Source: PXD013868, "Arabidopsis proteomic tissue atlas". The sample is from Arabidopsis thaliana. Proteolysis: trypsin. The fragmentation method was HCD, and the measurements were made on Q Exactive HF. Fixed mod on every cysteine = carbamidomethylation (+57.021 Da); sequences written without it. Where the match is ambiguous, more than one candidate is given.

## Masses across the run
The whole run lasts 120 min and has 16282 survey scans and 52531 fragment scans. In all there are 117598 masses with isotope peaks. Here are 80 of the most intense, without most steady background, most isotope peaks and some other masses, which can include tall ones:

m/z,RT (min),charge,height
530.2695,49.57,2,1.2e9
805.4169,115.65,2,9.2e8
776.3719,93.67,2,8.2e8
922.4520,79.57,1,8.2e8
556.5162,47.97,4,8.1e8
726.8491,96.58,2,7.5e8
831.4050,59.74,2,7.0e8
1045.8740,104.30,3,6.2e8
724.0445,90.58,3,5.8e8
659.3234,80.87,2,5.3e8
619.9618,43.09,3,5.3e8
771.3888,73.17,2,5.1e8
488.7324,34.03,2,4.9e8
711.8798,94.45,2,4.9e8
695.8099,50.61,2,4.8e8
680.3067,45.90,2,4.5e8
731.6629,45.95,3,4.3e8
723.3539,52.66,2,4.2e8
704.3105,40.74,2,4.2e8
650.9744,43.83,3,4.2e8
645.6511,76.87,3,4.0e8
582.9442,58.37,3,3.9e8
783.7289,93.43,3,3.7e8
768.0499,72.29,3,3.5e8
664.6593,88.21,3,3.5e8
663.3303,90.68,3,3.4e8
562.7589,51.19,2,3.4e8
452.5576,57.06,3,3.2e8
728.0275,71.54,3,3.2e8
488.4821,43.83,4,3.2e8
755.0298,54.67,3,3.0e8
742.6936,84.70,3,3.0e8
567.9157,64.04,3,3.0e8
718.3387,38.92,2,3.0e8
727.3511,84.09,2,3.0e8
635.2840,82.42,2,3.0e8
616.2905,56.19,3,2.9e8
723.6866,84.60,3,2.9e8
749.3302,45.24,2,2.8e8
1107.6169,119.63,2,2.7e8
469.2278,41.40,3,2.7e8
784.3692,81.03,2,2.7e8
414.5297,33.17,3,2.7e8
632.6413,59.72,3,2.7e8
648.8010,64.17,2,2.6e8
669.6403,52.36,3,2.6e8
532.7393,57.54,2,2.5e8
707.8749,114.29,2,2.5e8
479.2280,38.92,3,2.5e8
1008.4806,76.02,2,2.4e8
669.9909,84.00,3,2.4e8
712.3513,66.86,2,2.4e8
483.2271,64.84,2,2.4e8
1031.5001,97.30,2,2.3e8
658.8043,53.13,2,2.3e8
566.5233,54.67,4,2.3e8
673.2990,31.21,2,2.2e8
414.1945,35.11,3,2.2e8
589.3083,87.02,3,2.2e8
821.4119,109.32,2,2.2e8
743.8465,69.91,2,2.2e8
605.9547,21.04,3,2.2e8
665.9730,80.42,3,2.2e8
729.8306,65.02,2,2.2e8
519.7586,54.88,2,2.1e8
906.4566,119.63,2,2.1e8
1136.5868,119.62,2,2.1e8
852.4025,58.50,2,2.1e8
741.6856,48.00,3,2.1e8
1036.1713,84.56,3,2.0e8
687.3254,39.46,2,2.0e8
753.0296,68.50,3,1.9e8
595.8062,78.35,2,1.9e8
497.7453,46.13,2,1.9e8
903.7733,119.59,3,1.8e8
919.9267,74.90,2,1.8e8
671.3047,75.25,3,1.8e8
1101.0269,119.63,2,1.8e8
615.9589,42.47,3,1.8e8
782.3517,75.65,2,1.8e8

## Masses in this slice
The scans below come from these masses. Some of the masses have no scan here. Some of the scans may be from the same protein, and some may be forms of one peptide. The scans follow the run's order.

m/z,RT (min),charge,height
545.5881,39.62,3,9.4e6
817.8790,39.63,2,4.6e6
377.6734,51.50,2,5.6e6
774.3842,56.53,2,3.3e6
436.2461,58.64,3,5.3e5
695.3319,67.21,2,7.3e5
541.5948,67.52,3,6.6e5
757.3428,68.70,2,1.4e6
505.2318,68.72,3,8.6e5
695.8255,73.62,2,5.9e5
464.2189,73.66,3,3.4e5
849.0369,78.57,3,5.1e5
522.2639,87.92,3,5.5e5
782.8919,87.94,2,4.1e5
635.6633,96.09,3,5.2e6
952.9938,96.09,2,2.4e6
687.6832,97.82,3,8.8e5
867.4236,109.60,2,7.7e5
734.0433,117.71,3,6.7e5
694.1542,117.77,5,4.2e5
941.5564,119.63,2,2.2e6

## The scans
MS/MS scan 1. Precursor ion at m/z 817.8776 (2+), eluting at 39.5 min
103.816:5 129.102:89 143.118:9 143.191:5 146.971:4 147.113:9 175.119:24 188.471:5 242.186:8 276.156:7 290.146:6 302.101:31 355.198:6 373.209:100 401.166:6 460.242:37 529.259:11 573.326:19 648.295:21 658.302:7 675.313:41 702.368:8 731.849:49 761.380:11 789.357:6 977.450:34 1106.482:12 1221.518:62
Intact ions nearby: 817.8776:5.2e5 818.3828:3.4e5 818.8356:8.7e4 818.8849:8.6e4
Match: GDIKDESELTQEDR (secure, 99%)
Protein: M phase phosphoprotein 10 (MPP10, Q9FJY5)
Annotated peaks:
175.119 → y(1)
242.186 → internal IK
290.146 → y(2)
529.259 → b(5)
648.295 → y(5)
658.302 → b(6)
675.313 → y(11)(2+)
731.849 → y(12)(2+)
761.380 → y(6)
789.357 → y(13)(2+)
977.450 → y(8)
1106.482 → y(9)
1221.518 → y(10)

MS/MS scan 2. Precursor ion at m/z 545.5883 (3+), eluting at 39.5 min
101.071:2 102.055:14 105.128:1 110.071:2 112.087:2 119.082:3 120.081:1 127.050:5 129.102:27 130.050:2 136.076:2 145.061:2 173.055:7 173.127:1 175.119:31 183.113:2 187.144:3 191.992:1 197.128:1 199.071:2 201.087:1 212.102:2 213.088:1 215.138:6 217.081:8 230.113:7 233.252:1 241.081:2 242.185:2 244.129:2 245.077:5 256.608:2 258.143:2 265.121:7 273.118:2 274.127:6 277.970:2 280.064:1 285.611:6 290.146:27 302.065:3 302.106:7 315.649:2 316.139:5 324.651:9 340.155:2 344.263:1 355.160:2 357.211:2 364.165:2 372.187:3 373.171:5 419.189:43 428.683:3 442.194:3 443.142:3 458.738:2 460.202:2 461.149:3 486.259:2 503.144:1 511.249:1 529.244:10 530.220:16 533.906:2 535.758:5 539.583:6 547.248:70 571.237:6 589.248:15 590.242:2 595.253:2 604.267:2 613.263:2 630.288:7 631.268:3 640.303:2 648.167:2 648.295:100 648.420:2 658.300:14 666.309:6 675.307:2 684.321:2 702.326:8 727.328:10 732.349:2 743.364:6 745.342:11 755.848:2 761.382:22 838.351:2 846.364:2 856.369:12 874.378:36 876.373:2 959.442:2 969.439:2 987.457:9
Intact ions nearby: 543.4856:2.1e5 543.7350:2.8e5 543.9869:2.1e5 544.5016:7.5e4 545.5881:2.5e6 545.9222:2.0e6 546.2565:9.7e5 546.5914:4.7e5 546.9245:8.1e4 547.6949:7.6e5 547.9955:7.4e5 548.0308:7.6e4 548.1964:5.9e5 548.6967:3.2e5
Same neutral mass as scan 1, in a different charge state and at about the same time. Shared peaks include scan 1's b(6), y(1), y(2), y(5), y(6) and y(11)(2+).
Match: GDIKDESELTQEDR (secure, 99%)
Protein: M phase phosphoprotein 10 (MPP10, Q9FJY5)
Annotated peaks:
101.071 → imm(Q)
102.055 → imm(E)
112.087 → imm(R-NH3)
145.061 → a(2)
173.055 → b(2)
175.119 → y(1)
187.144 → internal LT-CO
197.128 → internal LT-H2O
199.071 → internal ES-H2O
212.102 → internal TQ-H2O
215.138 → internal LT
217.081 → internal ES
230.113 → internal TQ
242.185 → internal IK
244.129 → internal KD
245.077 → internal DE
258.143 → a(3)
265.121 → y(4)-H2O(2+)
273.118 → y(2)-NH3
274.127 → y(4)(2+)
290.146 → y(2)
315.649 → y(5)-H2O(2+)
316.139 → y(5)-NH3(2+)
324.651 → y(5)(2+)
357.211 → internal DIK
364.165 → b(7)-H2O(2+)
372.187 → y(6)-H2O(2+)
373.171 → b(7)(2+)
419.189 → y(3)
428.683 → b(8)-H2O(2+)
460.202 → internal KDES
461.149 → internal DESE
486.259 → internal IKDE
511.249 → b(5)-H2O
530.220 → y(4)-NH3
535.758 → b(10)-H2O(2+)
539.583 → prec-H2O(3+)
547.248 → y(4)
630.288 → y(5)-H2O
631.268 → y(5)-NH3
648.295 → y(5)
658.300 → b(6)
666.309 → y(11)-H2O(2+)
675.307 → y(11)(2+)
727.328 → b(7)-H2O
743.364 → y(6)-H2O
745.342 → b(7)
761.382 → y(6)
856.369 → b(8)-H2O
874.378 → b(8)
959.442 → y(8)-H2O
987.457 → b(9)

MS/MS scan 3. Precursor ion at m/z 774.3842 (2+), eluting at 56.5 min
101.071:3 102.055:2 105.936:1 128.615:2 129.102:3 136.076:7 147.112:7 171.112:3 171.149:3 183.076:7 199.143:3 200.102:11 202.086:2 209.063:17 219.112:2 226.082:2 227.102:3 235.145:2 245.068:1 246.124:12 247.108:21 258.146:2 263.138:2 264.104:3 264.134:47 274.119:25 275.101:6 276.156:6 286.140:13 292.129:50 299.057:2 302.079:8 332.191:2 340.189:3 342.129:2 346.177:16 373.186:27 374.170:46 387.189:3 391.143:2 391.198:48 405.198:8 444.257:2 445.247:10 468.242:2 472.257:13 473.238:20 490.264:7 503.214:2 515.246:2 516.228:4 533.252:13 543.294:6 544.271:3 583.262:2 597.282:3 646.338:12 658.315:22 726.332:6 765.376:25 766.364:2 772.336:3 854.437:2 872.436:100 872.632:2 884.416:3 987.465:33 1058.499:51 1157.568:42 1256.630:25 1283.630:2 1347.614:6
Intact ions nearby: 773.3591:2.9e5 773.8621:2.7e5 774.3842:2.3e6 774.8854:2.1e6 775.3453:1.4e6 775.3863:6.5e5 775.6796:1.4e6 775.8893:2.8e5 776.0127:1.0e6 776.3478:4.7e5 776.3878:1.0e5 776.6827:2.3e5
Match: QYVVADPEIQEEK (secure, 99%)
Protein: Probable protein phosphatase 2C 69 (At5g10740, Q8LAY8) (or a close relative)
Annotated peaks:
101.071 → a(1)
102.055 → imm(E)
129.102 → y(1)-H2O
136.076 → imm(Y)
147.112 → y(1)
171.112 → internal VA
171.149 → internal VV-CO
199.143 → internal VV
227.102 → internal PE
235.145 → internal YV-CO
258.146 → y(2)-H2O
263.138 → internal YV
264.134 → a(2)
274.119 → b(2)-H2O
275.101 → b(2)-NH3
276.156 → y(2)
286.140 → internal VAD
292.129 → b(2)
340.189 → internal PEI
342.129 → internal DPE
373.186 → b(3)-H2O
374.170 → b(3)-NH3
387.189 → y(3)-H2O
391.198 → b(3)
405.198 → y(3)
468.242 → internal PEIQ
472.257 → b(4)-H2O
473.238 → b(4)-NH3
490.264 → b(4)
515.246 → y(4)-H2O
516.228 → y(4)-NH3
533.252 → y(4)
543.294 → b(5)-H2O
544.271 → b(5)-NH3
646.338 → y(5)
658.315 → b(6)-H2O
726.332 → internal PEIQEE
765.376 → prec-H2O(2+)
872.436 → y(7)
884.416 → b(8)-H2O
987.465 → y(8)
1058.499 → y(9)
1157.568 → y(10)
1256.630 → y(11)

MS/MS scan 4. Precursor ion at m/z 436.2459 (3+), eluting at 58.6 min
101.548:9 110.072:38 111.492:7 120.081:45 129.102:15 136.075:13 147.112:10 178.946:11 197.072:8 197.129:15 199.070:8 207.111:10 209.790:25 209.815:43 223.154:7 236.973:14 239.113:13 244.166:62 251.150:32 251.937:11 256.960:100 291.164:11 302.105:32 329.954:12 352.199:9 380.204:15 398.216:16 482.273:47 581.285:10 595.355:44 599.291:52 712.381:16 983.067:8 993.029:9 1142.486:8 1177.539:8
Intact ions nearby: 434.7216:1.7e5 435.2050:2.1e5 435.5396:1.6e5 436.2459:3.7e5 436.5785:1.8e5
Match: HLFSNLITHPK (secure, 99%)
Protein: Probable protein phosphatase 2C 69 (At5g10740, Q8LAY8) (or a close relative)
Annotated peaks:
110.072 → imm(H)
120.081 → imm(F)
129.102 → y(1)-H2O
147.112 → y(1)
223.154 → a(2)
239.113 → internal TH
244.166 → y(2)
251.150 → b(2)
352.199 → internal ITH
380.204 → b(3)-H2O
398.216 → b(3)
482.273 → y(4)
581.285 → b(5)-H2O
595.355 → y(5)
599.291 → b(5)
712.381 → b(6)

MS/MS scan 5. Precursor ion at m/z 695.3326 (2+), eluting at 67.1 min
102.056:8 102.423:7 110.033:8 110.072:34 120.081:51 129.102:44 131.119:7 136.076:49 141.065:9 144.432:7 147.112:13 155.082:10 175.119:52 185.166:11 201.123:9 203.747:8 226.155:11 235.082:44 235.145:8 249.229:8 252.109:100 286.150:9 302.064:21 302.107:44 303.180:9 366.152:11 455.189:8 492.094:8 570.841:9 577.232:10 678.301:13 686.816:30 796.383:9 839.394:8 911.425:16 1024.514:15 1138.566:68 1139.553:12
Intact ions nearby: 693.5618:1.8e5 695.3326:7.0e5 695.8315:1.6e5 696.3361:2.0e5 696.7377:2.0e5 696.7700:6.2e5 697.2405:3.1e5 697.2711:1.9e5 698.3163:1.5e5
Match: NHNLDMDVLYR (probable, 90%)
Protein: Protein misato homolog 1 (At4g37190, A0A654FWA6)
Annotated peaks:
110.072 → imm(H)
136.076 → imm(Y)
175.119 → y(1)
235.082 → b(2)-NH3
252.109 → b(2)
366.152 → b(3)
577.232 → b(5)-NH3
686.816 → prec-NH3(2+)
911.425 → y(7)
1024.514 → y(8)
1138.566 → y(9)

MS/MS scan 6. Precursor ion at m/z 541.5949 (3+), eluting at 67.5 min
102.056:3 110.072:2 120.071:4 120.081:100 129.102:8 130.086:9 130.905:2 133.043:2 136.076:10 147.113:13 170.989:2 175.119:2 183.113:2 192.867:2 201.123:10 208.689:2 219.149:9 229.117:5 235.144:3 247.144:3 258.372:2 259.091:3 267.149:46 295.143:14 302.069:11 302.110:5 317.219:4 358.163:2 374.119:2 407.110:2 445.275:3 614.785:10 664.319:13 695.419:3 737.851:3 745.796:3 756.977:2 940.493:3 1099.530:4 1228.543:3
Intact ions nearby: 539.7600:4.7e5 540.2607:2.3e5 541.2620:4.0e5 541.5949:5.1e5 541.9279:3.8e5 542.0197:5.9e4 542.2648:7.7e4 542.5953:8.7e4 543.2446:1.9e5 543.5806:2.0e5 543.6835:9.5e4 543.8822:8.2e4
Match: FFVEECDHIQGIK selected as M+1 (secure, 99%)
Protein: Protein misato homolog 1 (At4g37190, A0A654FWA6)
Annotated peaks:
102.056 → imm(E)
110.072 → imm(H)
120.081 → imm(F)
129.102 → y(1)-H2O
130.086 → y(1)-NH3
133.043 → imm(C(cam))
147.113 → y(1)
201.123 → internal VE-CO
219.149 → internal FV-CO
229.117 → internal VE
247.144 → internal FV
259.091 → internal EE
267.149 → a(2)
295.143 → b(2)
317.219 → y(3)
358.163 → internal VEE
445.275 → y(4)
614.785 → y(10)(2+)
664.319 → y(11)(2+)
695.419 → y(6)
737.851 → y(12)(2+)
1099.530 → y(9)

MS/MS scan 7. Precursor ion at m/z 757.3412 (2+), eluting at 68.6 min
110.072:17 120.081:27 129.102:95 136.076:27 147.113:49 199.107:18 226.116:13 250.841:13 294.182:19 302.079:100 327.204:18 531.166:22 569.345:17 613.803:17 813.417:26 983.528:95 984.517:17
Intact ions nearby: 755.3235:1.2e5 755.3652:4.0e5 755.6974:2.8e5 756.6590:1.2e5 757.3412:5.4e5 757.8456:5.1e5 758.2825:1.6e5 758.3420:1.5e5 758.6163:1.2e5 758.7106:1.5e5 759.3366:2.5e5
Match: DGDNEGIEDKFFK (secure, 99%)
Protein: M phase phosphoprotein 10 (MPP10, Q9FJY5)
Annotated peaks:
120.081 → imm(F)
129.102 → y(1)-H2O
147.113 → y(1)
294.182 → y(2)
531.166 → b(5)
569.345 → y(4)
613.803 → y(10)(2+)
813.417 → y(6)
983.528 → y(8)

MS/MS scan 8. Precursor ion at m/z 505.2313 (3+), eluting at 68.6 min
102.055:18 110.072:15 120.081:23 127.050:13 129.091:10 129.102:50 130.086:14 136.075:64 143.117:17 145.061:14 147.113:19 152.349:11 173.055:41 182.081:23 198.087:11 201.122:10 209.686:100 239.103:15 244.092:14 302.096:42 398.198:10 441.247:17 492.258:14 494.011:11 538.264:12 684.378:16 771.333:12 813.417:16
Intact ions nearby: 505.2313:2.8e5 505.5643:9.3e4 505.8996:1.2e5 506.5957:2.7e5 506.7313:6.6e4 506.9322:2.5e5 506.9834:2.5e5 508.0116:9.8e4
Match: DGDNEGIEDKFFK (secure, 99%)
Protein: M phase phosphoprotein 10 (MPP10, Q9FJY5)
Annotated peaks:
102.055 → imm(E)
120.081 → imm(F)
129.102 → y(1)-H2O
130.086 → y(1)-NH3
145.061 → a(2)
147.113 → y(1)
173.055 → b(2)
398.198 → y(6)-H2O(2+)
441.247 → y(3)
492.258 → y(8)(2+)
538.264 → internal DKFF
684.378 → y(5)
813.417 → y(6)

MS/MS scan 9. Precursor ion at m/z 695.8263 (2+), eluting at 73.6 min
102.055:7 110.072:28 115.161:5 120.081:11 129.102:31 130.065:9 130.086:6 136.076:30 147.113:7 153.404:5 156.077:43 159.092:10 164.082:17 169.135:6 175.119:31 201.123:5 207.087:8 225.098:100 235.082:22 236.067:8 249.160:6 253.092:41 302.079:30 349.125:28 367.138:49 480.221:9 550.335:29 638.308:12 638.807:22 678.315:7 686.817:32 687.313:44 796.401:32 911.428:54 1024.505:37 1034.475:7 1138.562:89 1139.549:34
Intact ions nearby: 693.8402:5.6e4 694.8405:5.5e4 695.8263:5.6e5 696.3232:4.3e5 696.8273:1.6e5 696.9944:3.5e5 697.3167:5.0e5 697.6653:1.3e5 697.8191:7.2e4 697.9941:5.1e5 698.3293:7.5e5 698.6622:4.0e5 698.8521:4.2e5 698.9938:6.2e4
Against scan 5, this peptide measures about 0.99 Da heavier. The peaks in common include that scan's y(1), y(7), y(8) and y(9). Shifted by that mass: scan 5's b(2) to 253.092, b(3) to 367.138.
Match: N[+0.9840]HNLDMDVLYR (secure, 99%)
Protein: Protein misato homolog 1 (At4g37190, A0A654FWA6)
Annotated peaks:
110.072 → imm(H)
136.076 → imm(Y)
175.119 → y(1)
225.098 → a(2)
235.082 → b(2)-H2O
236.067 → b(2)-NH3
253.092 → b(2)
349.125 → b(3)-H2O
367.138 → b(3)
480.221 → b(4)
550.335 → y(4)
638.308 → y(10)(2+)
686.817 → prec-H2O(2+)
687.313 → prec-NH3(2+)
796.401 → y(6)
911.428 → y(7)
1024.505 → y(8)
1138.562 → y(9)

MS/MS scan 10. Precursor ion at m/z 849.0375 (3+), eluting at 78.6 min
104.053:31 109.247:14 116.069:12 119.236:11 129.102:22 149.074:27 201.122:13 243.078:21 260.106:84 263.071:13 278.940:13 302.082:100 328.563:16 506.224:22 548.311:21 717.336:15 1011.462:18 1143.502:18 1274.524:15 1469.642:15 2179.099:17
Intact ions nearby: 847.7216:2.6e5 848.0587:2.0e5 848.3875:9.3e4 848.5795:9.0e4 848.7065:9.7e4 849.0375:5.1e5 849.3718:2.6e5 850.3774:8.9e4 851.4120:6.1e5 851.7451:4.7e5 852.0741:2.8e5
Match: MQPDKDNFVDLDDPM[+15.9949]DMSSSLK selected as M+1 (outside chance, 30%) or MQPDKDNFVDLDDPMDM[+15.9949]SSSLK selected as M+1 (outside chance, 25%) or something else (uncertain, 45%)
Too few site-determining ions to place the modification firmly.
Protein: E3 ubiquitin-protein ligase HOS1 (HOS1, Q84JU6), if the peptide is right
Annotated peaks, assuming the first:
104.053 → imm(M)
129.102 → y(1)-H2O
243.078 → b(2)-NH3
260.106 → b(2)
506.224 → y(9)(2+)
1011.462 → y(9)
1469.642 → y(13)

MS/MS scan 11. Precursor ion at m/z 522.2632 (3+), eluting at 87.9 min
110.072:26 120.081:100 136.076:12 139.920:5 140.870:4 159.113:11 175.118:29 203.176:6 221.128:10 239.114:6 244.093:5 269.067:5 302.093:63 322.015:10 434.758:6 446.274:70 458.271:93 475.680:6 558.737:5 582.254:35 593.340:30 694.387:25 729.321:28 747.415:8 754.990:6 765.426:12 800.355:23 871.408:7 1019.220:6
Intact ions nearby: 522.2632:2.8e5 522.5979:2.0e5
Match: HTIDDFAATFGITR (secure, 99%)
Protein: E3 ubiquitin-protein ligase HOS1 (HOS1, Q84JU6)
Annotated peaks:
110.072 → imm(H)
120.081 → imm(F)
175.118 → y(1)
239.114 → b(2)
446.274 → y(4)
582.254 → b(5)
593.340 → y(5)
694.387 → y(6)
729.321 → b(6)
747.415 → y(7)-H2O
765.426 → y(7)
800.355 → b(7)
871.408 → b(8)

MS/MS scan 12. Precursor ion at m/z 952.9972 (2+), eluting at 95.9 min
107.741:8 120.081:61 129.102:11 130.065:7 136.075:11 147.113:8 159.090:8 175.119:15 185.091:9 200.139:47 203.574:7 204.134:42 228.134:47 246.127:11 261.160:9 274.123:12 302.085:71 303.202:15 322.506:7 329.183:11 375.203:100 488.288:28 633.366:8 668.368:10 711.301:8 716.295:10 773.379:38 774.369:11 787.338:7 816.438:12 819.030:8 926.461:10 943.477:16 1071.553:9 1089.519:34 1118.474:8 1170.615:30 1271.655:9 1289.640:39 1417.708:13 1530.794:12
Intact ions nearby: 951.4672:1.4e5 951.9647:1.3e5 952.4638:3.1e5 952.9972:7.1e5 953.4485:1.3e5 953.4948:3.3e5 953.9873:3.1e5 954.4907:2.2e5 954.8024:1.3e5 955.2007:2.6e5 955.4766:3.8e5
Match: NLFLQSLYEEEHVVGK (probable, 90%)
Protein: Protein misato homolog 1 (At4g37190, A0A654FWA6)
Annotated peaks:
120.081 → imm(F)
129.102 → y(1)-H2O
136.075 → imm(Y)
147.113 → y(1)
200.139 → a(2)
204.134 → y(2)
228.134 → b(2)
261.160 → internal LF
303.202 → y(3)
329.183 → internal LQS
375.203 → b(3)
488.288 → b(4)
668.368 → y(6)
926.461 → y(8)
1089.519 → y(9)
1289.640 → y(11)
1417.708 → y(12)
1530.794 → y(13)

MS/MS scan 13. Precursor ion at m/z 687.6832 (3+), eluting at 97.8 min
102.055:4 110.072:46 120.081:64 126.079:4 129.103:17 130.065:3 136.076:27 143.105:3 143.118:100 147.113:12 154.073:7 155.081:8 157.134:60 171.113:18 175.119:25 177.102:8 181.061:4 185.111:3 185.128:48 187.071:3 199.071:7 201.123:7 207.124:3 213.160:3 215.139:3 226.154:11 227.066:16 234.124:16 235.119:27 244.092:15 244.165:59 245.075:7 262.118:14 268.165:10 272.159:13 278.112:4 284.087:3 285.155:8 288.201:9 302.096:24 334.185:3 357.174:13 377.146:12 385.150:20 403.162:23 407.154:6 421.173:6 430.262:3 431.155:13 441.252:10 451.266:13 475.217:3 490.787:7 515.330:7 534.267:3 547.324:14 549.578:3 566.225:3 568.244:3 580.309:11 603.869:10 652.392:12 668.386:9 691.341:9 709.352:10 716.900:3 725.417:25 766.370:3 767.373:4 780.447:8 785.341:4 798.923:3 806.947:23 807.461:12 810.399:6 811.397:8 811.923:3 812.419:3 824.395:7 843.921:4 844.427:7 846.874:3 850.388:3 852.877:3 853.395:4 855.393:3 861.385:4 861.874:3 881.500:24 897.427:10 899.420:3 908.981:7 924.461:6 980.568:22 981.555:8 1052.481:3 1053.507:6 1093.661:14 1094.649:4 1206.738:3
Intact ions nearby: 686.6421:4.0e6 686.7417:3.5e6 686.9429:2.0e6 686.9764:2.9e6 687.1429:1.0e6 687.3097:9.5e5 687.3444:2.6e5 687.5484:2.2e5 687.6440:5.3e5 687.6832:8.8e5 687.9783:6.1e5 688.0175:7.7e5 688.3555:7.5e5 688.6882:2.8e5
Match: EDGFYNELLVTQHNILR (secure, 99%)
Protein: Probable disease resistance protein At5g66910 (At5g66910, Q9FKZ0)
Annotated peaks:
102.055 → a(1)
110.072 → imm(H)
120.081 → imm(F)
136.076 → imm(Y)
175.119 → y(1)
227.066 → b(2)-H2O
245.075 → b(2)
284.087 → b(3)-H2O
288.201 → y(2)
302.096 → b(3)
357.174 → internal NEL
407.154 → internal YNE
431.155 → b(4)-H2O
441.252 → y(7)(2+)
490.787 → y(8)(2+)
515.330 → y(4)
547.324 → y(9)(2+)
603.869 → y(10)(2+)
652.392 → y(5)
668.386 → y(11)(2+)
716.900 → y(12)-NH3(2+)
725.417 → y(12)(2+)
780.447 → y(6)
806.947 → y(13)(2+)
881.500 → y(7)
908.981 → y(15)(2+)
980.568 → y(8)
1093.661 → y(9)
1206.738 → y(10)

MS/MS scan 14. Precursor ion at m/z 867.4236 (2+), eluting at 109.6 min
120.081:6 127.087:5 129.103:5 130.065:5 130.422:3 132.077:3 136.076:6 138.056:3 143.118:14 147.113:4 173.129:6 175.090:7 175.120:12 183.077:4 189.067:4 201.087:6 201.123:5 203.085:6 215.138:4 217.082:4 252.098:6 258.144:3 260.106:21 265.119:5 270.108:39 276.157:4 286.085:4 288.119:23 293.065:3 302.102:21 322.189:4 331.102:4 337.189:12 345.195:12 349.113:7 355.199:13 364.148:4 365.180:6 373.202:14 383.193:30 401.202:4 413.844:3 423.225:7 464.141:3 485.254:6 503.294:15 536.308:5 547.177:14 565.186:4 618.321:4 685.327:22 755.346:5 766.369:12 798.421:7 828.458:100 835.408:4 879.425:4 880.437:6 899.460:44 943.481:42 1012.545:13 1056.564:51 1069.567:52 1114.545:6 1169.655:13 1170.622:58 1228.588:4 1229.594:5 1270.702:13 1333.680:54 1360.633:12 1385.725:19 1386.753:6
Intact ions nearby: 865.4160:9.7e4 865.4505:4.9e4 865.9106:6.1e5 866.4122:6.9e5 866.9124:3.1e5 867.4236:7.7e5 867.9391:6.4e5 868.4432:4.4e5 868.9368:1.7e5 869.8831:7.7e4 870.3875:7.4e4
Match: no peptide assigned
Seems to contain ions of: EASIYTGITIAEYFR, 2+, precursor 867.44. Ions: y(1) 175.120, b(2) 201.087, b(3) 288.119, y(2) 322.189, b(4) 401.202, y(3) 485.254, y(5) 685.327, y(7) 899.460, y(8) 1012.545, y(9) 1069.567, y(10) 1170.622, y(11) 1333.680

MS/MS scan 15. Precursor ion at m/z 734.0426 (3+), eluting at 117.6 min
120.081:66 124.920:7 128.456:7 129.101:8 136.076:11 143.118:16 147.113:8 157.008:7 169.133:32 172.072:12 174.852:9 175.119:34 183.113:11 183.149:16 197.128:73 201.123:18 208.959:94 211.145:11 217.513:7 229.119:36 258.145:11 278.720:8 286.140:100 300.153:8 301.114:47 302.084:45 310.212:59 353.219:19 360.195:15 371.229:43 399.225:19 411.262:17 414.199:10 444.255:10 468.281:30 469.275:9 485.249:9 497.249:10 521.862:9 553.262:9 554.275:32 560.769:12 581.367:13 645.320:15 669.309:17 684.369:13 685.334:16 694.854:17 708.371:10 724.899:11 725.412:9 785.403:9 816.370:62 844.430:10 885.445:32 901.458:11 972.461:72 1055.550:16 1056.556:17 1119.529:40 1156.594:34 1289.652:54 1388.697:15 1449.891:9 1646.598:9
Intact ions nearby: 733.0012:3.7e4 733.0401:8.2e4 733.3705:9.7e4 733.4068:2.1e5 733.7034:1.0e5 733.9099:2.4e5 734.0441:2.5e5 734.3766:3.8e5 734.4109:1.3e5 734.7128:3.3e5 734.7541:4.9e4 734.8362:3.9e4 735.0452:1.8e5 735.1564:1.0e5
Match: IDGINGEIVGLFGVFDGHGGAR (secure, 99%)
Protein: Probable protein phosphatase 2C 69 (At5g10740, Q8LAY8)
Annotated peaks:
120.081 → imm(F)
172.072 → internal NG
175.119 → y(1)
201.123 → a(2)
229.119 → b(2)
258.145 → a(3)
286.140 → b(3)
300.153 → internal GEI
301.114 → internal NGE
360.195 → y(4)
371.229 → a(4)
399.225 → b(4)
414.199 → internal INGE
497.249 → y(5)
553.262 → b(6)-NH3
554.275 → y(6)
645.320 → y(13)(2+)
669.309 → y(7)
694.854 → y(14)(2+)
816.370 → y(8)
844.430 → y(17)(2+)
901.458 → y(18)(2+)
972.461 → y(10)
1119.529 → y(11)
1289.652 → y(13)
1388.697 → y(14)

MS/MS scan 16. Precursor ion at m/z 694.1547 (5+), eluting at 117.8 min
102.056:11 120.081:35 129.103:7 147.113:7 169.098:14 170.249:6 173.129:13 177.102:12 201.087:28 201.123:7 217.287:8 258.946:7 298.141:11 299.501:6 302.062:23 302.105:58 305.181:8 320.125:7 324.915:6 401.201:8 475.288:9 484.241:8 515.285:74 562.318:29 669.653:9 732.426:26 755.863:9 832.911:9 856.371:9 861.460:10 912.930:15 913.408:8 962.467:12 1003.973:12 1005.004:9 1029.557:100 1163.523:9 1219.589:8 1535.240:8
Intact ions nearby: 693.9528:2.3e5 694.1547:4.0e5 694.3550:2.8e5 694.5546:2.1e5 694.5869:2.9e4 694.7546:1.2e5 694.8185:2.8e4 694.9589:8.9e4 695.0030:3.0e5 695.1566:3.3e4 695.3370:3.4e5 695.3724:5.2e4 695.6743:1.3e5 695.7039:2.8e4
Match: none found

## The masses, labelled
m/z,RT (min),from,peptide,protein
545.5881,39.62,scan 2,GDIKDESELTQEDR,MPP10
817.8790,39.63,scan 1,GDIKDESELTQEDR,MPP10
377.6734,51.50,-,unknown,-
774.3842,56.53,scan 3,QYVVADPEIQEEK,At5g10740 (or a close relative)
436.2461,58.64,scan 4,HLFSNLITHPK,At5g10740 (or a close relative)
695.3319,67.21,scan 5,NHNLDMDVLYR,Protein misato homolog 1 (A0A654FWA6)
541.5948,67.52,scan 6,FFVEECDHIQGIK selected as M+1,Protein misato homolog 1 (A0A654FWA6)
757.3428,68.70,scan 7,DGDNEGIEDKFFK,MPP10
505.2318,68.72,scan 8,DGDNEGIEDKFFK,MPP10
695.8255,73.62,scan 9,N[+0.9840]HNLDMDVLYR,Protein misato homolog 1 (A0A654FWA6)
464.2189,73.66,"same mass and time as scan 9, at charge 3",N[+0.9840]HNLDMDVLYR,Protein misato homolog 1 (A0A654FWA6)
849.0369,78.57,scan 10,MQPDKDNFVDLDDPM[+15.9949]DMSSSLK selected as M+1 (only a guess),"HOS1, if the peptide is right"
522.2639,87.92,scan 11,HTIDDFAATFGITR,HOS1
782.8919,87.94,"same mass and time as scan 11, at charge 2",HTIDDFAATFGITR,HOS1
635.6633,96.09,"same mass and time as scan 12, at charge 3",NLFLQSLYEEEHVVGK,Protein misato homolog 1 (A0A654FWA6)
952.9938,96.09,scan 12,NLFLQSLYEEEHVVGK,Protein misato homolog 1 (A0A654FWA6)
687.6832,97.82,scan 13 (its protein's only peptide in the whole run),EDGFYNELLVTQHNILR,At5g66910 (rests on one peptide)
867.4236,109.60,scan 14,unknown,-
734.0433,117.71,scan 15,IDGINGEIVGLFGVFDGHGGAR,At5g10740
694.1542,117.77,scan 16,unknown,-
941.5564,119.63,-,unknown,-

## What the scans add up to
- Scans 1, 2, 7 and 8: 2 peptides of M phase phosphoprotein 10 (MPP10, Q9FJY5). These scans cover residues 163-175 and 480-493 of its 524 residues.
- Scans 3, 4 and 15: 3 peptides of Probable protein phosphatase 2C 69 (At5g10740, Q8LAY8). These scans cover residues 54-75, 83-93 and 206-218 of its 354 residues. 2 of the peptides could also come from a close relative.
- Scans 5, 6, 9 and 12: 3 peptides of Protein misato homolog 1 (At4g37190, A0A654FWA6). These scans cover residues 42-52, 115-130 and 203-215 of its 562 residues.